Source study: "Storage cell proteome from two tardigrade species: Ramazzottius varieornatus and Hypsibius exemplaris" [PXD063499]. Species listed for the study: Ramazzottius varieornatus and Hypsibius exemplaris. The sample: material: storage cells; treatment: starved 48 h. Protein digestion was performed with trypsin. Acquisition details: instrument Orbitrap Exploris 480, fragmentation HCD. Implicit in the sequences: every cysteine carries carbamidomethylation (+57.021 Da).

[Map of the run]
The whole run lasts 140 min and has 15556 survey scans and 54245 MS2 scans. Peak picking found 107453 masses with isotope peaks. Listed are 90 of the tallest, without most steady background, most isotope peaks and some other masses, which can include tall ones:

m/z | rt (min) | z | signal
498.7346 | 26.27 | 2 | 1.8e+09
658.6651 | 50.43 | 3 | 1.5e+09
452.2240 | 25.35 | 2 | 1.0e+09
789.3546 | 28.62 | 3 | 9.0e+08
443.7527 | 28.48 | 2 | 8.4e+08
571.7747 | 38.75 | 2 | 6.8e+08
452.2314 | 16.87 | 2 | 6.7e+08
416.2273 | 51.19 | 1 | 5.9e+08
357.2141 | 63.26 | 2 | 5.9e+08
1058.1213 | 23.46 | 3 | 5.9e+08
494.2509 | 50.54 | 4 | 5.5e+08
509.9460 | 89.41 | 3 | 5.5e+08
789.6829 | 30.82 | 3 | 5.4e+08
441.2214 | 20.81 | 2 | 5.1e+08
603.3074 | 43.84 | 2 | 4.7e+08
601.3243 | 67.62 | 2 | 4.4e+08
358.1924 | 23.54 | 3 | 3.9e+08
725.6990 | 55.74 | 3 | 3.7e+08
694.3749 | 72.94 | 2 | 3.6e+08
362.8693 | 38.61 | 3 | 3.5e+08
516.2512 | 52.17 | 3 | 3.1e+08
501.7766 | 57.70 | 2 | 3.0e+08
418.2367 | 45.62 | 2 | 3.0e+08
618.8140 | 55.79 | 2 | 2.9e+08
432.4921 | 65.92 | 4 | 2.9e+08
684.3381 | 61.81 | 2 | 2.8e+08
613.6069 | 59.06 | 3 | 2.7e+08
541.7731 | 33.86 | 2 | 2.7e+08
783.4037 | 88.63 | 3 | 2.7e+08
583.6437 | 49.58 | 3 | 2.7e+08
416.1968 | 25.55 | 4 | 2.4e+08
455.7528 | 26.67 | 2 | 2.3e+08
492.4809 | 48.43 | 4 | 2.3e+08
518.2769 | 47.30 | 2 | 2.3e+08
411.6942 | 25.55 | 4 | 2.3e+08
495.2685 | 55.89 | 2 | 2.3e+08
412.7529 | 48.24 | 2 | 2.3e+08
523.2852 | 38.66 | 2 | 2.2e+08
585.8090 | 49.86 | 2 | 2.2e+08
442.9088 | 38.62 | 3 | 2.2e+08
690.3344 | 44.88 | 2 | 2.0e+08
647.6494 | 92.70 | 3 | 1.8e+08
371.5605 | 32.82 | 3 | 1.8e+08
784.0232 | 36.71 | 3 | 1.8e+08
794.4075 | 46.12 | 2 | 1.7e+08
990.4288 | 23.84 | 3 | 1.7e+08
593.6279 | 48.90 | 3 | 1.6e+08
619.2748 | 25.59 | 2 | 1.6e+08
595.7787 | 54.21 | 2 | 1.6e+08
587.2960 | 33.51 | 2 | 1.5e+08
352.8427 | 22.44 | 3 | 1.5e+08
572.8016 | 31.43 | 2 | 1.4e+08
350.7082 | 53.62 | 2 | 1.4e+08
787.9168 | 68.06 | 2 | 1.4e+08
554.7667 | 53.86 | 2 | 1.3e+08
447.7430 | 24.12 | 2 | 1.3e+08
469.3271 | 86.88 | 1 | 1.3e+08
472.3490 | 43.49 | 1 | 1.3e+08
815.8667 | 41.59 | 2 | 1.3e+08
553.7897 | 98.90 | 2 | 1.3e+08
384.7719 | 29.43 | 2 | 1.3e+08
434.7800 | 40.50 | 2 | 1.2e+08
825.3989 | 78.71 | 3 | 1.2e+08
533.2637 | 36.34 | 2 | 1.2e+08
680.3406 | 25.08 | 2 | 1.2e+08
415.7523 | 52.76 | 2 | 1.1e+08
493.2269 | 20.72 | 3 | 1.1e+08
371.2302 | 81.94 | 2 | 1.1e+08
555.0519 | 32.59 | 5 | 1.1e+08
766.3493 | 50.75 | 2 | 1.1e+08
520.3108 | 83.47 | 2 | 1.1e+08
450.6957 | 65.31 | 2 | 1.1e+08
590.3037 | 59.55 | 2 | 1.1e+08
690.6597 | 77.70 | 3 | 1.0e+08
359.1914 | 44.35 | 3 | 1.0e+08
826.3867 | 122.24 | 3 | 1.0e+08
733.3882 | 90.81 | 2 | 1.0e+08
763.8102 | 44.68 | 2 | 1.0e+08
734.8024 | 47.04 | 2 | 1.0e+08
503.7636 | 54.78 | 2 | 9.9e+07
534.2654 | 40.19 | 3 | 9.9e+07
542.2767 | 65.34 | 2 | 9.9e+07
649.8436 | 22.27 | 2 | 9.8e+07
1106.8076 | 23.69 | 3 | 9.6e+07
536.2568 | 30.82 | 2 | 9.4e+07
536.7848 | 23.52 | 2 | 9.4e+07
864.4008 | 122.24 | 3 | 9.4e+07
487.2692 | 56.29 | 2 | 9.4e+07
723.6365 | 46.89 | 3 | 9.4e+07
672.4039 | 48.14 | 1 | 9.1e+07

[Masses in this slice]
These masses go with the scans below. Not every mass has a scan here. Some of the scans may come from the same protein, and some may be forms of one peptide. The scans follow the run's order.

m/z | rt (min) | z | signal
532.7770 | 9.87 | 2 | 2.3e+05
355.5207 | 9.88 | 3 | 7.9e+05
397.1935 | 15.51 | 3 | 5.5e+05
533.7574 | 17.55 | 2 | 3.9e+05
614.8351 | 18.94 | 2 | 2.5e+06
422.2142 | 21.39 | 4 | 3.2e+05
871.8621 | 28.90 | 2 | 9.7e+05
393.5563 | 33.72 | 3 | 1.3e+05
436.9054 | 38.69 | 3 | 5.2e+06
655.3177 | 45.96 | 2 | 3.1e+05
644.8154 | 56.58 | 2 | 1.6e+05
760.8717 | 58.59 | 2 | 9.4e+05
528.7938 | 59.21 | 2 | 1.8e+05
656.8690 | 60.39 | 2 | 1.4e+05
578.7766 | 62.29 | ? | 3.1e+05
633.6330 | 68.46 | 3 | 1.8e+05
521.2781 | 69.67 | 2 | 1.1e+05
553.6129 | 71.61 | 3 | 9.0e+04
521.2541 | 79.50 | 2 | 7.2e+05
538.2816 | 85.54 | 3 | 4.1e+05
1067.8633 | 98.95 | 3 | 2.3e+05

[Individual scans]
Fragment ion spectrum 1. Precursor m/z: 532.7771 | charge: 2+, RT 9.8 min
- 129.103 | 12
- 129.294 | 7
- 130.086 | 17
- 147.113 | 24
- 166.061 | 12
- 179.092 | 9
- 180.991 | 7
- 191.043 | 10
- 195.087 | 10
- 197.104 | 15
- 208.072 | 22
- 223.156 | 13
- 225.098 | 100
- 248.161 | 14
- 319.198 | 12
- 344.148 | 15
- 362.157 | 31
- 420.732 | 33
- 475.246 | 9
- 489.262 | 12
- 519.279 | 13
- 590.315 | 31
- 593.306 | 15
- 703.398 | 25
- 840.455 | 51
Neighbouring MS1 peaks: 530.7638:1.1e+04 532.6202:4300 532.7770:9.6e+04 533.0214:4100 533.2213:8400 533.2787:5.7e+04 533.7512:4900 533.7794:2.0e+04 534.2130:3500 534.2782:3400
Assigned peaks: 147.113: y1, 248.161: y2, 319.198: y3, 519.279: y5, 590.315: y6, 703.398: y7, 840.455: y8, 420.732: y8^2, 489.262: y9^2, 225.098: b2, 362.157: b3, 475.246: b4, 129.103: y1-18, 130.086: y1-17, 344.148: b3-18, 197.104: a2
Likeliest peptide: SHHLAAEATK
Certainty: firm
Alternative assignments: n/a
Protein: acetyl-CoA C-acyltransferase (RvY_19303-1, A0A1D1W8Z9)

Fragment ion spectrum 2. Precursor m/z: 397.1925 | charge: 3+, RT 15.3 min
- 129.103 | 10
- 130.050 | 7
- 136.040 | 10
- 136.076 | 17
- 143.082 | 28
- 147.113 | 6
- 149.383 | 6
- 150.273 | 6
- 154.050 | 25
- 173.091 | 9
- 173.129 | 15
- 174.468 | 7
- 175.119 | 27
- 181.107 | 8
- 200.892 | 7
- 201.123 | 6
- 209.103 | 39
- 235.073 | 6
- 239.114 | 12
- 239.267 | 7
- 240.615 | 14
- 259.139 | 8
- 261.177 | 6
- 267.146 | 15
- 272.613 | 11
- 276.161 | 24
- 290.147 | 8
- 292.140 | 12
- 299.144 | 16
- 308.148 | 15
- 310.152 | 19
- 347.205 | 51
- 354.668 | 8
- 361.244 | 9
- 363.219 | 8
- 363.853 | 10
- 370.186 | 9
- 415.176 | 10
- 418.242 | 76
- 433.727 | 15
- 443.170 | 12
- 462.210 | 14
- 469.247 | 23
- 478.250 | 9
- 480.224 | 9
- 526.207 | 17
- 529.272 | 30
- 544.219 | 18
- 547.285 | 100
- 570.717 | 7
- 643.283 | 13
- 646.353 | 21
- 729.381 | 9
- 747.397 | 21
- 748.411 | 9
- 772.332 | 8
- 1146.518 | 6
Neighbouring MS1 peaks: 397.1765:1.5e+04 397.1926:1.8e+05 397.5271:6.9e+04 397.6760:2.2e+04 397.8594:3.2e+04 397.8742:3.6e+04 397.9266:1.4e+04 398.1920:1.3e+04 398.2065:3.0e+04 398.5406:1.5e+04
Assigned peaks: 175.119: y1, 276.161: y2, 347.205: y3, 418.242: y4, 547.285: y5, 646.353: y6, 747.397: y7, 478.250: y9^2, 235.073: b2, 443.170: b4, 544.219: b5, 272.613: b5^2, 643.283: b6, 772.332: b7, 259.139: y2-17, 529.272: y5-18, 729.381: y7-18, 433.727: y8-18^2, 469.247: y9-18^2, 526.207: b5-18, 415.176: a4, 143.082: internal AA, 173.091: internal AT, 173.129: internal TV-28, 181.107: internal AH-28, 201.123: internal TV, 209.103: internal AH, 239.114: internal HT, 292.140: internal AHT-18, 310.152: internal AHT
Likeliest peptide: SM[Oxidation]AHTVEAATR
Certainty: firm
Alternative assignments: n/a
Protein: MSP domain-containing protein (RvY_18260-1, A0A1D1W540)

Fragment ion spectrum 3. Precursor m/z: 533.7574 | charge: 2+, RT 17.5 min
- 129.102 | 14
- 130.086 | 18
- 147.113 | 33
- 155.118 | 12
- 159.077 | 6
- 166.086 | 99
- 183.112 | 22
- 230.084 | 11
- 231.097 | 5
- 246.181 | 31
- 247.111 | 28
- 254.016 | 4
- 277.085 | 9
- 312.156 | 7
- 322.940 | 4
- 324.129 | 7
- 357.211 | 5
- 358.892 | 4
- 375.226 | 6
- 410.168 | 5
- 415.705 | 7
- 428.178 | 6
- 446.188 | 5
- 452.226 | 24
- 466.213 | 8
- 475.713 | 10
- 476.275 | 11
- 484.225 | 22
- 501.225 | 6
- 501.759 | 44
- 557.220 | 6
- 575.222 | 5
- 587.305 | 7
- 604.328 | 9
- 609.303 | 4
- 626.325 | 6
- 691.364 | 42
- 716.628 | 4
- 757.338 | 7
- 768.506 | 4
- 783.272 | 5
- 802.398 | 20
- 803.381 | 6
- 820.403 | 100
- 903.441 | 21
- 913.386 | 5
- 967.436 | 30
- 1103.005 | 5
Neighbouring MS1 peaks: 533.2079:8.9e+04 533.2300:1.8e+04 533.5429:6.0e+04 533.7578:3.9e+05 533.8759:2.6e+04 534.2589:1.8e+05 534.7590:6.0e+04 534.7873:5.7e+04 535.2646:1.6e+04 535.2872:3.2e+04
Assigned peaks: 147.113: y1, 246.181: y2, 375.226: y3, 476.275: y4, 604.328: y5, 691.364: y6, 820.403: y7, 967.436: y8, 484.225: y8^2, 247.111: b2, 129.102: y1-18, 130.086: y1-17, 357.211: y3-18, 587.305: y5-17, 802.398: y7-18, 803.381: y7-17, 903.441: y8-64, 452.226: y8-64^2, 475.713: y8-17^2, 183.112: b2-64, 312.156: b3-64, 757.338: b7-64, 501.759: prec-64^2, 231.097: internal TE, 277.085: internal M[Oxidation]E, 446.188: internal ESQT
Likeliest peptide: VM[Oxidation]ESQTEVK
Certainty: firm
Alternative assignments: n/a
Protein: MSP domain-containing protein (RvY_18260-1, A0A1D1W540)

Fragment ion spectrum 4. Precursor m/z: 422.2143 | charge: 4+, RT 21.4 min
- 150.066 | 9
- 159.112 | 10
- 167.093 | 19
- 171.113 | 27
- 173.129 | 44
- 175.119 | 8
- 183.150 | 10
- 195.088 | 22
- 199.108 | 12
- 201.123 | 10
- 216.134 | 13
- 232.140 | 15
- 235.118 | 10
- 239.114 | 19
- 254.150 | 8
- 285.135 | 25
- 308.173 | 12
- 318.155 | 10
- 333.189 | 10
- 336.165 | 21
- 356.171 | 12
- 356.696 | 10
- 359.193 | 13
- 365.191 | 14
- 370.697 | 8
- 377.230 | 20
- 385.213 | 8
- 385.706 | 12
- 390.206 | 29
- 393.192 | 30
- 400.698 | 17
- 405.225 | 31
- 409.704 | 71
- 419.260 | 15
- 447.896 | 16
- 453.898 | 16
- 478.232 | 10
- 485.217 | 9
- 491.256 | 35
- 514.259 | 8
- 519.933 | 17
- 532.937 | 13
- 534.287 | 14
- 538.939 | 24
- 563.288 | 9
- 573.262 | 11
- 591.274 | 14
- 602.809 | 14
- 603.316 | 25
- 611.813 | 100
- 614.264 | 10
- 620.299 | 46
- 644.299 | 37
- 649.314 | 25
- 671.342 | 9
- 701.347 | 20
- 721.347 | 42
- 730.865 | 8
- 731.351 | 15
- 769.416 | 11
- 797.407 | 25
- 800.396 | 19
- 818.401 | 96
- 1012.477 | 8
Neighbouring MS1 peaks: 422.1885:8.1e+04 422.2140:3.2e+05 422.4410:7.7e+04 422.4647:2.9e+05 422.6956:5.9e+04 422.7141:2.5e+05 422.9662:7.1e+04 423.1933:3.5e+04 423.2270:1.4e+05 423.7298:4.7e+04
Assigned peaks: 175.119: y1, 232.140: y2, 333.189: y3, 390.206: y4, 491.256: y5, 620.299: y6, 721.347: y7, 818.401: y8, 409.704: y8^2, 478.232: y9^2, 1012.477: y10, 563.288: y11^2, 611.813: y12^2, 453.898: y13^3, 730.865: y14^2, 519.933: y15^3, 538.939: y16^3, 800.396: y8-18, 400.698: y8-18^2, 602.809: y12-18^2, 671.342: y13-18^2, 167.093: internal GH-28, 171.113: internal LG, 195.088: internal GH, 199.108: internal PT, 235.118: internal HP, 239.114: internal TH, 308.173: internal LGH, 318.155: internal PTH-18, 336.165: internal PTH, 405.225: internal HPLG
Likeliest peptide: AGPTHPLGHPTETGTGR
Certainty: firm
Alternative assignments: n/a
Protein: acetyl-CoA C-acyltransferase (RvY_19303-1, A0A1D1W8Z9)

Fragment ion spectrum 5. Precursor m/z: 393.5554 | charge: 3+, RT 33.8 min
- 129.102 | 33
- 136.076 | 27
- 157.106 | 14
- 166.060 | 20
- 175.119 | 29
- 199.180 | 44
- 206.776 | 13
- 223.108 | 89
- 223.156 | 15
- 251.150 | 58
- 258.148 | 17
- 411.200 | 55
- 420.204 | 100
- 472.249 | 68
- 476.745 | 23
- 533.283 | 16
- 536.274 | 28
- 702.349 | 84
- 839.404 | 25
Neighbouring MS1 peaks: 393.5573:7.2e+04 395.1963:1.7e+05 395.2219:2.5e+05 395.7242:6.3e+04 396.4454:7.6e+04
Assigned peaks: 175.119: y1, 472.249: y4, 702.349: y6, 839.404: y7, 420.204: y7^2, 476.745: y8^2, 533.283: y9^2, 411.200: y7-18^2, 199.180: a2, 223.156: internal IH-28, 251.150: internal IH
Likeliest peptide: IIIHTEPAER
Certainty: firm
Alternative assignments: n/a
Protein: Acid phosphatase (RvY_06265, A0A1D1V7M0)

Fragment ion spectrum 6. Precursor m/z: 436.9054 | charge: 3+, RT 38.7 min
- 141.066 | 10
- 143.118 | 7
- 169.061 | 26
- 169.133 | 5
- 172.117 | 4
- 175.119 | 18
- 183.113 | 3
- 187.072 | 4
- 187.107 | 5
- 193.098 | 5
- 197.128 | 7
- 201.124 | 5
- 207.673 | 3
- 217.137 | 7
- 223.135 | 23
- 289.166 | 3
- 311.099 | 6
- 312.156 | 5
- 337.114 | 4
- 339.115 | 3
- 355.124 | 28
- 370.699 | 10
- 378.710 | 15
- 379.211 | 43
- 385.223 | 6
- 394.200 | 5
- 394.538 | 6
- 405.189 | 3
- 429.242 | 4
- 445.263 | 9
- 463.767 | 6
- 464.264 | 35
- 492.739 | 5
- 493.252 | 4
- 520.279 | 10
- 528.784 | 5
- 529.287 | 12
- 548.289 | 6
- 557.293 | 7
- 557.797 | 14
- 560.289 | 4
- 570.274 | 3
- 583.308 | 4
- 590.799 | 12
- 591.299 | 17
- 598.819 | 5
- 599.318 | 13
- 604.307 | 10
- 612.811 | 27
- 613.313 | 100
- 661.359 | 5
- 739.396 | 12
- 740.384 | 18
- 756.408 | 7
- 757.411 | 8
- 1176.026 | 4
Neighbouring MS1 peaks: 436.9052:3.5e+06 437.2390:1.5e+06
Assigned peaks: no ion series assigned
Likeliest peptide: unassigned

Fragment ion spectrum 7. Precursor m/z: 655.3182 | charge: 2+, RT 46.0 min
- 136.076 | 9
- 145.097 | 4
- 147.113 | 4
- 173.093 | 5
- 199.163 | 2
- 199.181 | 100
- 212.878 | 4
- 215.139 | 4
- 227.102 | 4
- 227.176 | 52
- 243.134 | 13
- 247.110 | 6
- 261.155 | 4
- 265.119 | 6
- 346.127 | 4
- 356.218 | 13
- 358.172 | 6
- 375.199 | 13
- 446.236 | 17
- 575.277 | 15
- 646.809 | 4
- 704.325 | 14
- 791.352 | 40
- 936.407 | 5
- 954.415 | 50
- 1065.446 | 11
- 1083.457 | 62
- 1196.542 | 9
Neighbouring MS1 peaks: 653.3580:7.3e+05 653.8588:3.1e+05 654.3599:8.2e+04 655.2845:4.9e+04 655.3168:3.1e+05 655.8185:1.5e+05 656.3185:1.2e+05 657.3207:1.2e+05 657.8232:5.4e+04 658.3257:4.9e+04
Assigned peaks: 147.113: y1, 261.155: y2, 375.199: y3, 446.236: y4, 575.277: y5, 704.325: y6, 791.352: y7, 954.415: y8, 1083.457: y9, 1196.542: y10, 227.176: b2, 356.218: b3, 358.172: y3-17, 936.407: y8-18, 1065.446: y9-18, 199.181: a2, 646.809: prec-17^2, 215.139: internal LE-28, 243.134: internal LE, 346.127: internal SEE, 136.076: Imm-Y
Likeliest peptide: LLEYSEEANNK
Certainty: firm
Alternative assignments: n/a
Protein: Acid phosphatase (RvY_06265, A0A1D1V7M0)

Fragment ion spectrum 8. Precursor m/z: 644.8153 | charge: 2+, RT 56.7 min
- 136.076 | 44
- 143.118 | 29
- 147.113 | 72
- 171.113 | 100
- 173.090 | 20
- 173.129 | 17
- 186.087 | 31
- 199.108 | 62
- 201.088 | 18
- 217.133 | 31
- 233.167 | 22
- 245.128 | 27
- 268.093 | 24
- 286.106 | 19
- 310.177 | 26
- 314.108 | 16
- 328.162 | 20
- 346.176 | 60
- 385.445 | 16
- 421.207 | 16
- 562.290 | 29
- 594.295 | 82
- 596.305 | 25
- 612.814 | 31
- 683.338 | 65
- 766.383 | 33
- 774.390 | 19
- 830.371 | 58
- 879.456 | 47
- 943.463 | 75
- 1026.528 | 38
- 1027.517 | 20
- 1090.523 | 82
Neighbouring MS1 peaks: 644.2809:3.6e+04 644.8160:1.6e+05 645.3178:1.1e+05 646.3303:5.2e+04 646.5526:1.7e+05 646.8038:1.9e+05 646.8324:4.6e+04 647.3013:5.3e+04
Assigned peaks: 147.113: y1, 310.177: y2, 596.305: y5, 683.338: y6, 830.371: y7, 943.463: y8, 1090.523: y9, 594.295: y10^2, 199.108: b2, 346.176: b3, 421.207: y3-17, 879.456: y8-64, 1026.528: y9-64, 328.162: b3-18, 171.113: a2, 612.814: prec-64^2, 217.133: internal PF-28, 245.128: internal PF, 136.076: Imm-Y
Likeliest peptide: TPFLM[Oxidation]SGTQYK
Certainty: firm
Alternative assignments: n/a
Protein: acetyl-CoA C-acyltransferase (RvY_19303-1, A0A1D1W8Z9)

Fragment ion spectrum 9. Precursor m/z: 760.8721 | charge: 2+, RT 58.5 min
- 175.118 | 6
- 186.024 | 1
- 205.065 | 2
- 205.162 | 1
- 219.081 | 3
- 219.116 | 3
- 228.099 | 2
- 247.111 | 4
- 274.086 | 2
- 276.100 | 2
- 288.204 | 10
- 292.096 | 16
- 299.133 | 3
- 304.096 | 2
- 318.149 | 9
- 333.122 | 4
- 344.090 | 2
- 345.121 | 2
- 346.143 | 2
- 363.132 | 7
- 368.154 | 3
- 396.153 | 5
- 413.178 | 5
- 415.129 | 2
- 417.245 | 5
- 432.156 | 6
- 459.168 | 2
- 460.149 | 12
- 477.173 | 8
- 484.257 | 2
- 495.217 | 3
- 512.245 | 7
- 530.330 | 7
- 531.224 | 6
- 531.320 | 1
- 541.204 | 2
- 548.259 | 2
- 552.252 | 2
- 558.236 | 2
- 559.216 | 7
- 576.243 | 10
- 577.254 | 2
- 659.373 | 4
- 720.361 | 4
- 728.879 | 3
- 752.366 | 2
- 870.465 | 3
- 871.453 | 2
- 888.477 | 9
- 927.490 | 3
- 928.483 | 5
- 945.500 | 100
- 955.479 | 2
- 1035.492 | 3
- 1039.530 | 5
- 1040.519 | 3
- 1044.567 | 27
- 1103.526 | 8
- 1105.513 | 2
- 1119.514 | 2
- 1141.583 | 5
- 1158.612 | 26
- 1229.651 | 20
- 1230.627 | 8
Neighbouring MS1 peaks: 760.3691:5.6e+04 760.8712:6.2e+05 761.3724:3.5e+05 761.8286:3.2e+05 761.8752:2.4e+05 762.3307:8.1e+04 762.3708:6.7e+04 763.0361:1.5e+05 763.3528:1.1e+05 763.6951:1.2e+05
Assigned peaks: 175.118: y1, 288.204: y2, 417.245: y3, 530.330: y4, 659.373: y5, 888.477: y7, 945.500: y8, 1044.567: y9, 1158.612: y10, 1229.651: y11, 292.096: b3, 363.132: b4, 477.173: b5, 576.243: b6, 870.465: y7-18, 871.453: y7-17, 927.490: y8-18, 1141.583: y10-17, 228.099: b3-64, 274.086: b3-18, 299.133: b4-64, 345.121: b4-18, 413.178: b5-64, 459.168: b5-18, 460.149: b5-17, 512.245: b6-64, 558.236: b6-18, 559.216: b6-17, 752.366: prec-17^2, 205.065: internal GM[Oxidation], 219.081: internal M[Oxidation]A, 276.100: internal GM[Oxidation]A, 333.122: internal M[Oxidation]AN
Likeliest peptide: SGM[Oxidation]ANVGQTELELR
Certainty: firm
Alternative assignments: n/a
Protein: MSP domain-containing protein (RvY_18260-1, A0A1D1W540)

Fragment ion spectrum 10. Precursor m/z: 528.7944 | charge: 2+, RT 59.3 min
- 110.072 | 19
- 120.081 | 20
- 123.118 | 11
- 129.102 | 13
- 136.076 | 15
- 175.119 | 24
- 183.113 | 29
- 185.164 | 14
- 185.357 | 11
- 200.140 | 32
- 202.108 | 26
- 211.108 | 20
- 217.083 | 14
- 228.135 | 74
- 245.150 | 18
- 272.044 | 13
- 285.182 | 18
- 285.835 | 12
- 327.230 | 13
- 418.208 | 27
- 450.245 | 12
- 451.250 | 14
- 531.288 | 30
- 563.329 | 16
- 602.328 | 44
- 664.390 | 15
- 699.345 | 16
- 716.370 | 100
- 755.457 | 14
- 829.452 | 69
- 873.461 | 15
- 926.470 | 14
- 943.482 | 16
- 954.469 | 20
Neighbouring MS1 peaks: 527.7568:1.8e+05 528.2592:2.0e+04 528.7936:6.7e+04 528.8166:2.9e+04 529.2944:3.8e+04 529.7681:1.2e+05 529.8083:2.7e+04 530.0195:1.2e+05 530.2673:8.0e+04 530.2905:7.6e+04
Assigned peaks: 175.119: y1, 418.208: y3, 531.288: y4, 602.328: y5, 716.370: y6, 829.452: y7, 228.135: b2, 699.345: y6-17, 926.470: y8-17, 211.108: b2-17, 200.140: a2
Likeliest peptide: LNLNAIQDR
Certainty: firm
Alternative assignments: n/a
Protein: ADP-ribosylation factor-like protein 8A (BV898_01855, A0A1W0X9W1, Hypsibius exemplaris)

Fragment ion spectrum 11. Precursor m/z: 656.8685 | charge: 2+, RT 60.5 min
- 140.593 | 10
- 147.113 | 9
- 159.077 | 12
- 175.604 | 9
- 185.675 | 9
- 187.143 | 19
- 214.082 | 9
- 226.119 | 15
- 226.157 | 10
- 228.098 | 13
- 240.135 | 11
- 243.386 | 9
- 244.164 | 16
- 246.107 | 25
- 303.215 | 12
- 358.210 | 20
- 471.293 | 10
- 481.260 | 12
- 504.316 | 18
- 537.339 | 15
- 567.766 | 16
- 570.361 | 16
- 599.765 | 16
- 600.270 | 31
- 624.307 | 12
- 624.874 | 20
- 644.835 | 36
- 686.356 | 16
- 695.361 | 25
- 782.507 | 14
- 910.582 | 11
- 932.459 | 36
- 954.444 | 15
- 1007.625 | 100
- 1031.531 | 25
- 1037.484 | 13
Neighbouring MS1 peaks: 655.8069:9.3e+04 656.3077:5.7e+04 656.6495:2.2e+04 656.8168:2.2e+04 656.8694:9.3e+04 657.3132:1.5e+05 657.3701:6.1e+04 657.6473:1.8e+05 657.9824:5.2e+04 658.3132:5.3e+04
Assigned peaks: 147.113: y1, 244.164: y2, 358.210: y3, 471.293: y4, 570.361: y5, 782.507: y7, 910.582: y8, 1007.625: y9, 504.316: y9^2, 159.077: b2, 226.157: y2-18, 624.874: prec-64^2, 537.339: internal PQVLV
Likeliest peptide: ASM[Oxidation]PQVLVINPK
Certainty: firm
Alternative assignments: n/a
Protein: MSP domain-containing protein (RvY_18260-1, A0A1D1W540)

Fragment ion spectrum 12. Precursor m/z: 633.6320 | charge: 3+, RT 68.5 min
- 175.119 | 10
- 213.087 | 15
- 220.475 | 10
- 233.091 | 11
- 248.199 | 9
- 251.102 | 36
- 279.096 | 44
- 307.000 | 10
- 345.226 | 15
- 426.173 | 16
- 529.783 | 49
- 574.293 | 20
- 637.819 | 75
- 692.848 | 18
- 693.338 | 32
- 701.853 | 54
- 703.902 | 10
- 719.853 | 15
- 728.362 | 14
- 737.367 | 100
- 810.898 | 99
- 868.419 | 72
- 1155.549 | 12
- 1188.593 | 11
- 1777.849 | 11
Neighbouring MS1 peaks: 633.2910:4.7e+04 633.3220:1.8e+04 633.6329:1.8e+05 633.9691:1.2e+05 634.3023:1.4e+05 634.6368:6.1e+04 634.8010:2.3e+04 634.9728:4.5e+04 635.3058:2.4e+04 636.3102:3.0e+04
Assigned peaks: 175.119: y1, 529.783: y8^2, 637.819: y10^2, 701.853: y11^2, 737.367: y12^2, 810.898: y13^2, 868.419: y14^2, 279.096: b2, 426.173: b3, 692.848: y11-18^2, 693.338: y11-17^2, 728.362: y12-18^2, 251.102: a2
Likeliest peptide: YDFAQTDEQIEEVRR
Certainty: firm
Alternative assignments: n/a
Protein: Lariat debranching enzyme C-terminal domain-containing protein (RvY_13364-1, A0A1D1VMK6)

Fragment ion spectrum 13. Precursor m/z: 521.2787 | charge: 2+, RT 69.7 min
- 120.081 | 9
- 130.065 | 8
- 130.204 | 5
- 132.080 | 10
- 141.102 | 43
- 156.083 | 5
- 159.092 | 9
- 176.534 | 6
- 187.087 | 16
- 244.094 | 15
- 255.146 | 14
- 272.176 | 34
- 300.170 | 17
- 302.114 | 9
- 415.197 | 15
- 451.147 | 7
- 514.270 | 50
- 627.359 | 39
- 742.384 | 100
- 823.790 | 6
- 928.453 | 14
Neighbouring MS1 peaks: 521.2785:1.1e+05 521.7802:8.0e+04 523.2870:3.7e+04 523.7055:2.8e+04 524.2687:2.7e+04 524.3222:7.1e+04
Assigned peaks: 272.176: y2, 514.270: y5, 627.359: y6, 742.384: y7, 928.453: y8, 300.170: b2, 415.197: b3, 255.146: y2-17, 302.114: internal WD, 159.092: Imm-W
Likeliest peptide: LWDIGGQPR
Certainty: tentative
Alternative assignments: IWDIGGQPR, tentative
These differ only by I and L, which have the same mass.
Protein: ADP-ribosylation factor-like protein 8A (BV898_01855, A0A1W0X9W1, Hypsibius exemplaris)

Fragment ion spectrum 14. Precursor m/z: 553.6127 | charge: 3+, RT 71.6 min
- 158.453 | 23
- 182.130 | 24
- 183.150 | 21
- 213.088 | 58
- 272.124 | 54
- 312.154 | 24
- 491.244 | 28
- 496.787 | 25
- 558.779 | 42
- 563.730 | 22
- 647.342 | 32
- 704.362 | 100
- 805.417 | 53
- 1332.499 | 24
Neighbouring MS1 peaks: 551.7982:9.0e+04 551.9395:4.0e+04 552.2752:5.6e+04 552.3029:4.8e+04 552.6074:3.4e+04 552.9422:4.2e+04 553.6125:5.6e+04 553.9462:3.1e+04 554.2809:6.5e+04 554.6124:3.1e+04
Assigned peaks: 491.244: y5, 647.342: y7, 704.362: y8, 805.417: y9, 558.779: y12^2, 272.124: b3, 213.088: internal PD, 312.154: internal PDV
Likeliest peptide: GDVLSAPDVTGGVSDAAK
Certainty: good
Alternative assignments: n/a
Protein: MSP domain-containing protein (RvY_18260-1, A0A1D1W540)

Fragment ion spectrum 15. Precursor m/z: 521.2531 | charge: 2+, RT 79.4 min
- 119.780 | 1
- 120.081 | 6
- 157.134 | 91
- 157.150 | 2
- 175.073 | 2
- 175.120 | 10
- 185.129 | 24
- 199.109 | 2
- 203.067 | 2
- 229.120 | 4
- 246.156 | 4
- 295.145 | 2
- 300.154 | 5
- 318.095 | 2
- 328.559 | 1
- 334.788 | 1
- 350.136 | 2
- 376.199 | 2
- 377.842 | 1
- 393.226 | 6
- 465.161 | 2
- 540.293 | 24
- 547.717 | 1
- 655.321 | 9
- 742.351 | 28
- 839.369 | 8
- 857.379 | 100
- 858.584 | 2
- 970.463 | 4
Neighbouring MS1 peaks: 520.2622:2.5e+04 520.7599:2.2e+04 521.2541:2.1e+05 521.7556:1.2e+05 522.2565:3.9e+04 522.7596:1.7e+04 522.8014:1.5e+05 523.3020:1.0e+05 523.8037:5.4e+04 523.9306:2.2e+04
Assigned peaks: 175.120: y1, 246.156: y2, 393.226: y3, 540.293: y4, 655.321: y5, 742.351: y6, 857.379: y7, 970.463: y8, 185.129: b2, 300.154: b3, 376.199: y3-17, 839.369: y7-18, 157.134: a2, 175.073: internal DS-28, 203.067: internal DS, 229.120: internal LD, 295.145: internal FF, 318.095: internal DSD, 350.136: internal SDF, 465.161: internal DSDF, 120.081: Imm-F
Likeliest peptide: ALDSDFFAR
Certainty: firm
Alternative assignments: n/a
Protein: acetyl-CoA C-acyltransferase (RvY_19303-1, A0A1D1W8Z9)

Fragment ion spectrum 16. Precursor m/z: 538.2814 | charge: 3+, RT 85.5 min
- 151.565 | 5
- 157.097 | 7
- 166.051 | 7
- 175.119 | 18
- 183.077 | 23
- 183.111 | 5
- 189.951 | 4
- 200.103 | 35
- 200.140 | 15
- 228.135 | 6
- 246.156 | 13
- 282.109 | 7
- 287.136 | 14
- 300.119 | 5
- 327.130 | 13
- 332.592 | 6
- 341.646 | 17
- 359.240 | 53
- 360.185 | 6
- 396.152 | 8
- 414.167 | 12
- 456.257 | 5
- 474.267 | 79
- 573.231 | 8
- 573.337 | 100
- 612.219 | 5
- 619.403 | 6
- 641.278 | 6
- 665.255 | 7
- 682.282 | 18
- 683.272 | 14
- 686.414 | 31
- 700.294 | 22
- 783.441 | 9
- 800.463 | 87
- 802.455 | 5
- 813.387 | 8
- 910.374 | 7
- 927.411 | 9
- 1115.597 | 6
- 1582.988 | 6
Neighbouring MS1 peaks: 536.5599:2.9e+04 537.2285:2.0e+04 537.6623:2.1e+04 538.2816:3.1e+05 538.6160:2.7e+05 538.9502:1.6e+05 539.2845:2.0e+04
Assigned peaks: 175.119: y1, 246.156: y2, 359.240: y3, 474.267: y4, 573.337: y5, 686.414: y6, 800.463: y7, 200.103: b2, 287.136: b3, 700.294: b7, 927.411: b9, 456.257: y4-18, 783.441: y7-17, 183.077: b2-17, 682.282: b7-18, 683.272: b7-17, 200.140: internal LN-28, 228.135: internal LN, 282.109: internal SPD-18, 300.119: internal SPD, 327.130: internal PDN
Likeliest peptide: AQSPDNSLNIVDLAR
Certainty: firm
Alternative assignments: n/a
Protein: FAS1 domain-containing protein (RvY_18664-1, A0A1D1W6V0)

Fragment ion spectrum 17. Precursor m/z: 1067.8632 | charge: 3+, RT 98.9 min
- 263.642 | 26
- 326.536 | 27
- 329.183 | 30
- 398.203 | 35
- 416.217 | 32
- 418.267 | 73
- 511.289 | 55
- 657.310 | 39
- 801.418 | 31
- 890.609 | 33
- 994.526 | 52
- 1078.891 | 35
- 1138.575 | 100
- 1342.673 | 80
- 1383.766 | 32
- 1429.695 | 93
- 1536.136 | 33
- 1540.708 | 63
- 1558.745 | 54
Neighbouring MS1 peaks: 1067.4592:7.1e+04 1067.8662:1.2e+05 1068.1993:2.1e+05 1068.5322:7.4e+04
Assigned peaks: 418.267: y4, 994.526: y9, 1138.575: y11, 1342.673: y13, 1429.695: y14, 329.183: b3, 416.217: b4, 801.418: b8, 1540.708: y15-17, 398.203: b4-18, 511.289: b5-18
Likeliest peptide: SIQSIGQSPNTSGISSVQSGFGSSQDFVGTLK selected as M+1
Certainty: good
Alternative assignments: n/a
Protein: MSP domain-containing protein (RvY_18260-1, A0A1D1W540)

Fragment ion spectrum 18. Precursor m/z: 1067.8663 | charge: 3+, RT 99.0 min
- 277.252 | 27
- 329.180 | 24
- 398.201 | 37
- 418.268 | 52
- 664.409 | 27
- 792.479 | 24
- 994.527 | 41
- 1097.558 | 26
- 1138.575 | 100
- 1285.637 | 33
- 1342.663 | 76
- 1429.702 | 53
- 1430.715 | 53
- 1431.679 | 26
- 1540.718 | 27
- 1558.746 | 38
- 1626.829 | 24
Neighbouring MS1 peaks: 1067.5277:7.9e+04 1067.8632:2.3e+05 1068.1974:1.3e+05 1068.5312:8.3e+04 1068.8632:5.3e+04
Assigned peaks: 418.268: y4, 664.409: y6, 994.527: y9, 1138.575: y11, 1285.637: y12, 1342.663: y13, 1429.702: y14, 329.180: b3, 1540.718: y15-17, 398.201: b4-18, 1626.829: b17-17, 1430.715: y14 iso1
Likeliest peptide: SIQSIGQSPNTSGISSVQSGFGSSQDFVGTLK selected as M+1
Certainty: good
Alternative assignments: n/a
Protein: MSP domain-containing protein (RvY_18260-1, A0A1D1W540)

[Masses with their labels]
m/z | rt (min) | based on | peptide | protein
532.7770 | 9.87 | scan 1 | SHHLAAEATK | acetyl-CoA C-acyltransferase (A0A1D1W8Z9)
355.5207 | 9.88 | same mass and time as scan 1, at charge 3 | SHHLAAEATK | acetyl-CoA C-acyltransferase (A0A1D1W8Z9)
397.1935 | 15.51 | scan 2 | SM[Oxidation]AHTVEAATR | MSP domain-containing protein (A0A1D1W540)
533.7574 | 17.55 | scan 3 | VM[Oxidation]ESQTEVK | MSP domain-containing protein (A0A1D1W540)
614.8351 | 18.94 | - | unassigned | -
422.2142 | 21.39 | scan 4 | AGPTHPLGHPTETGTGR | acetyl-CoA C-acyltransferase (A0A1D1W8Z9)
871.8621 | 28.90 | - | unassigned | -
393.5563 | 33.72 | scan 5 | IIIHTEPAER | Acid phosphatase (A0A1D1V7M0)
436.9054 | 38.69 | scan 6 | unassigned | -
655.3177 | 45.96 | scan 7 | LLEYSEEANNK | Acid phosphatase (A0A1D1V7M0)
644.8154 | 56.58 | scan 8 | TPFLM[Oxidation]SGTQYK | acetyl-CoA C-acyltransferase (A0A1D1W8Z9)
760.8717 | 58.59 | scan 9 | SGM[Oxidation]ANVGQTELELR | MSP domain-containing protein (A0A1D1W540)
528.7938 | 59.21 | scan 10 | LNLNAIQDR | ADP-ribosylation factor-like protein 8A (A0A1W0X9W1)
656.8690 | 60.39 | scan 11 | ASM[Oxidation]PQVLVINPK | MSP domain-containing protein (A0A1D1W540)
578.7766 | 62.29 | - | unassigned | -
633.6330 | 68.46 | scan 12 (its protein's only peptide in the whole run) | YDFAQTDEQIEEVRR | Lariat debranching enzyme C-terminal domain-containing protein (A0A1D1VMK6) (rests on one peptide)
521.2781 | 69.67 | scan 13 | LWDIGGQPR (I or L uncertain) | ADP-ribosylation factor-like protein 8A (A0A1W0X9W1)
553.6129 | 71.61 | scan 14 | GDVLSAPDVTGGVSDAAK | MSP domain-containing protein (A0A1D1W540)
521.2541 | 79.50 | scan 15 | ALDSDFFAR | acetyl-CoA C-acyltransferase (A0A1D1W8Z9)
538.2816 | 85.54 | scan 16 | AQSPDNSLNIVDLAR | FAS1 domain-containing protein (A0A1D1W6V0)
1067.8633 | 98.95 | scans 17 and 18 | SIQSIGQSPNTSGISSVQSGFGSSQDFVGTLK selected as M+1 | MSP domain-containing protein (A0A1D1W540)

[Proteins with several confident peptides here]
- Scans 1, 4, 8 and 15: 4 peptides of acetyl-CoA C-acyltransferase (RvY_19303-1, A0A1D1W8Z9). These scans cover residues 50-66, 94-104, 281-290 and 426-434 of its 509 residues.
- Scans 2, 3, 9, 11, 14, 17 and 18: 6 peptides of MSP domain-containing protein (RvY_18260-1, A0A1D1W540). These scans cover residues 2-22, 155-197 and 230-261 of its 287 residues.
- Scans 5 and 7: 2 peptides of Acid phosphatase (RvY_06265, A0A1D1V7M0). These scans cover residues 216-225 and 266-276 of its 464 residues.
- Scans 10 and 13: 2 peptides of ADP-ribosylation factor-like protein 8A (BV898_01855, A0A1W0X9W1, Hypsibius exemplaris). These scans cover residues 837-845 and 915-923 of its 954 residues.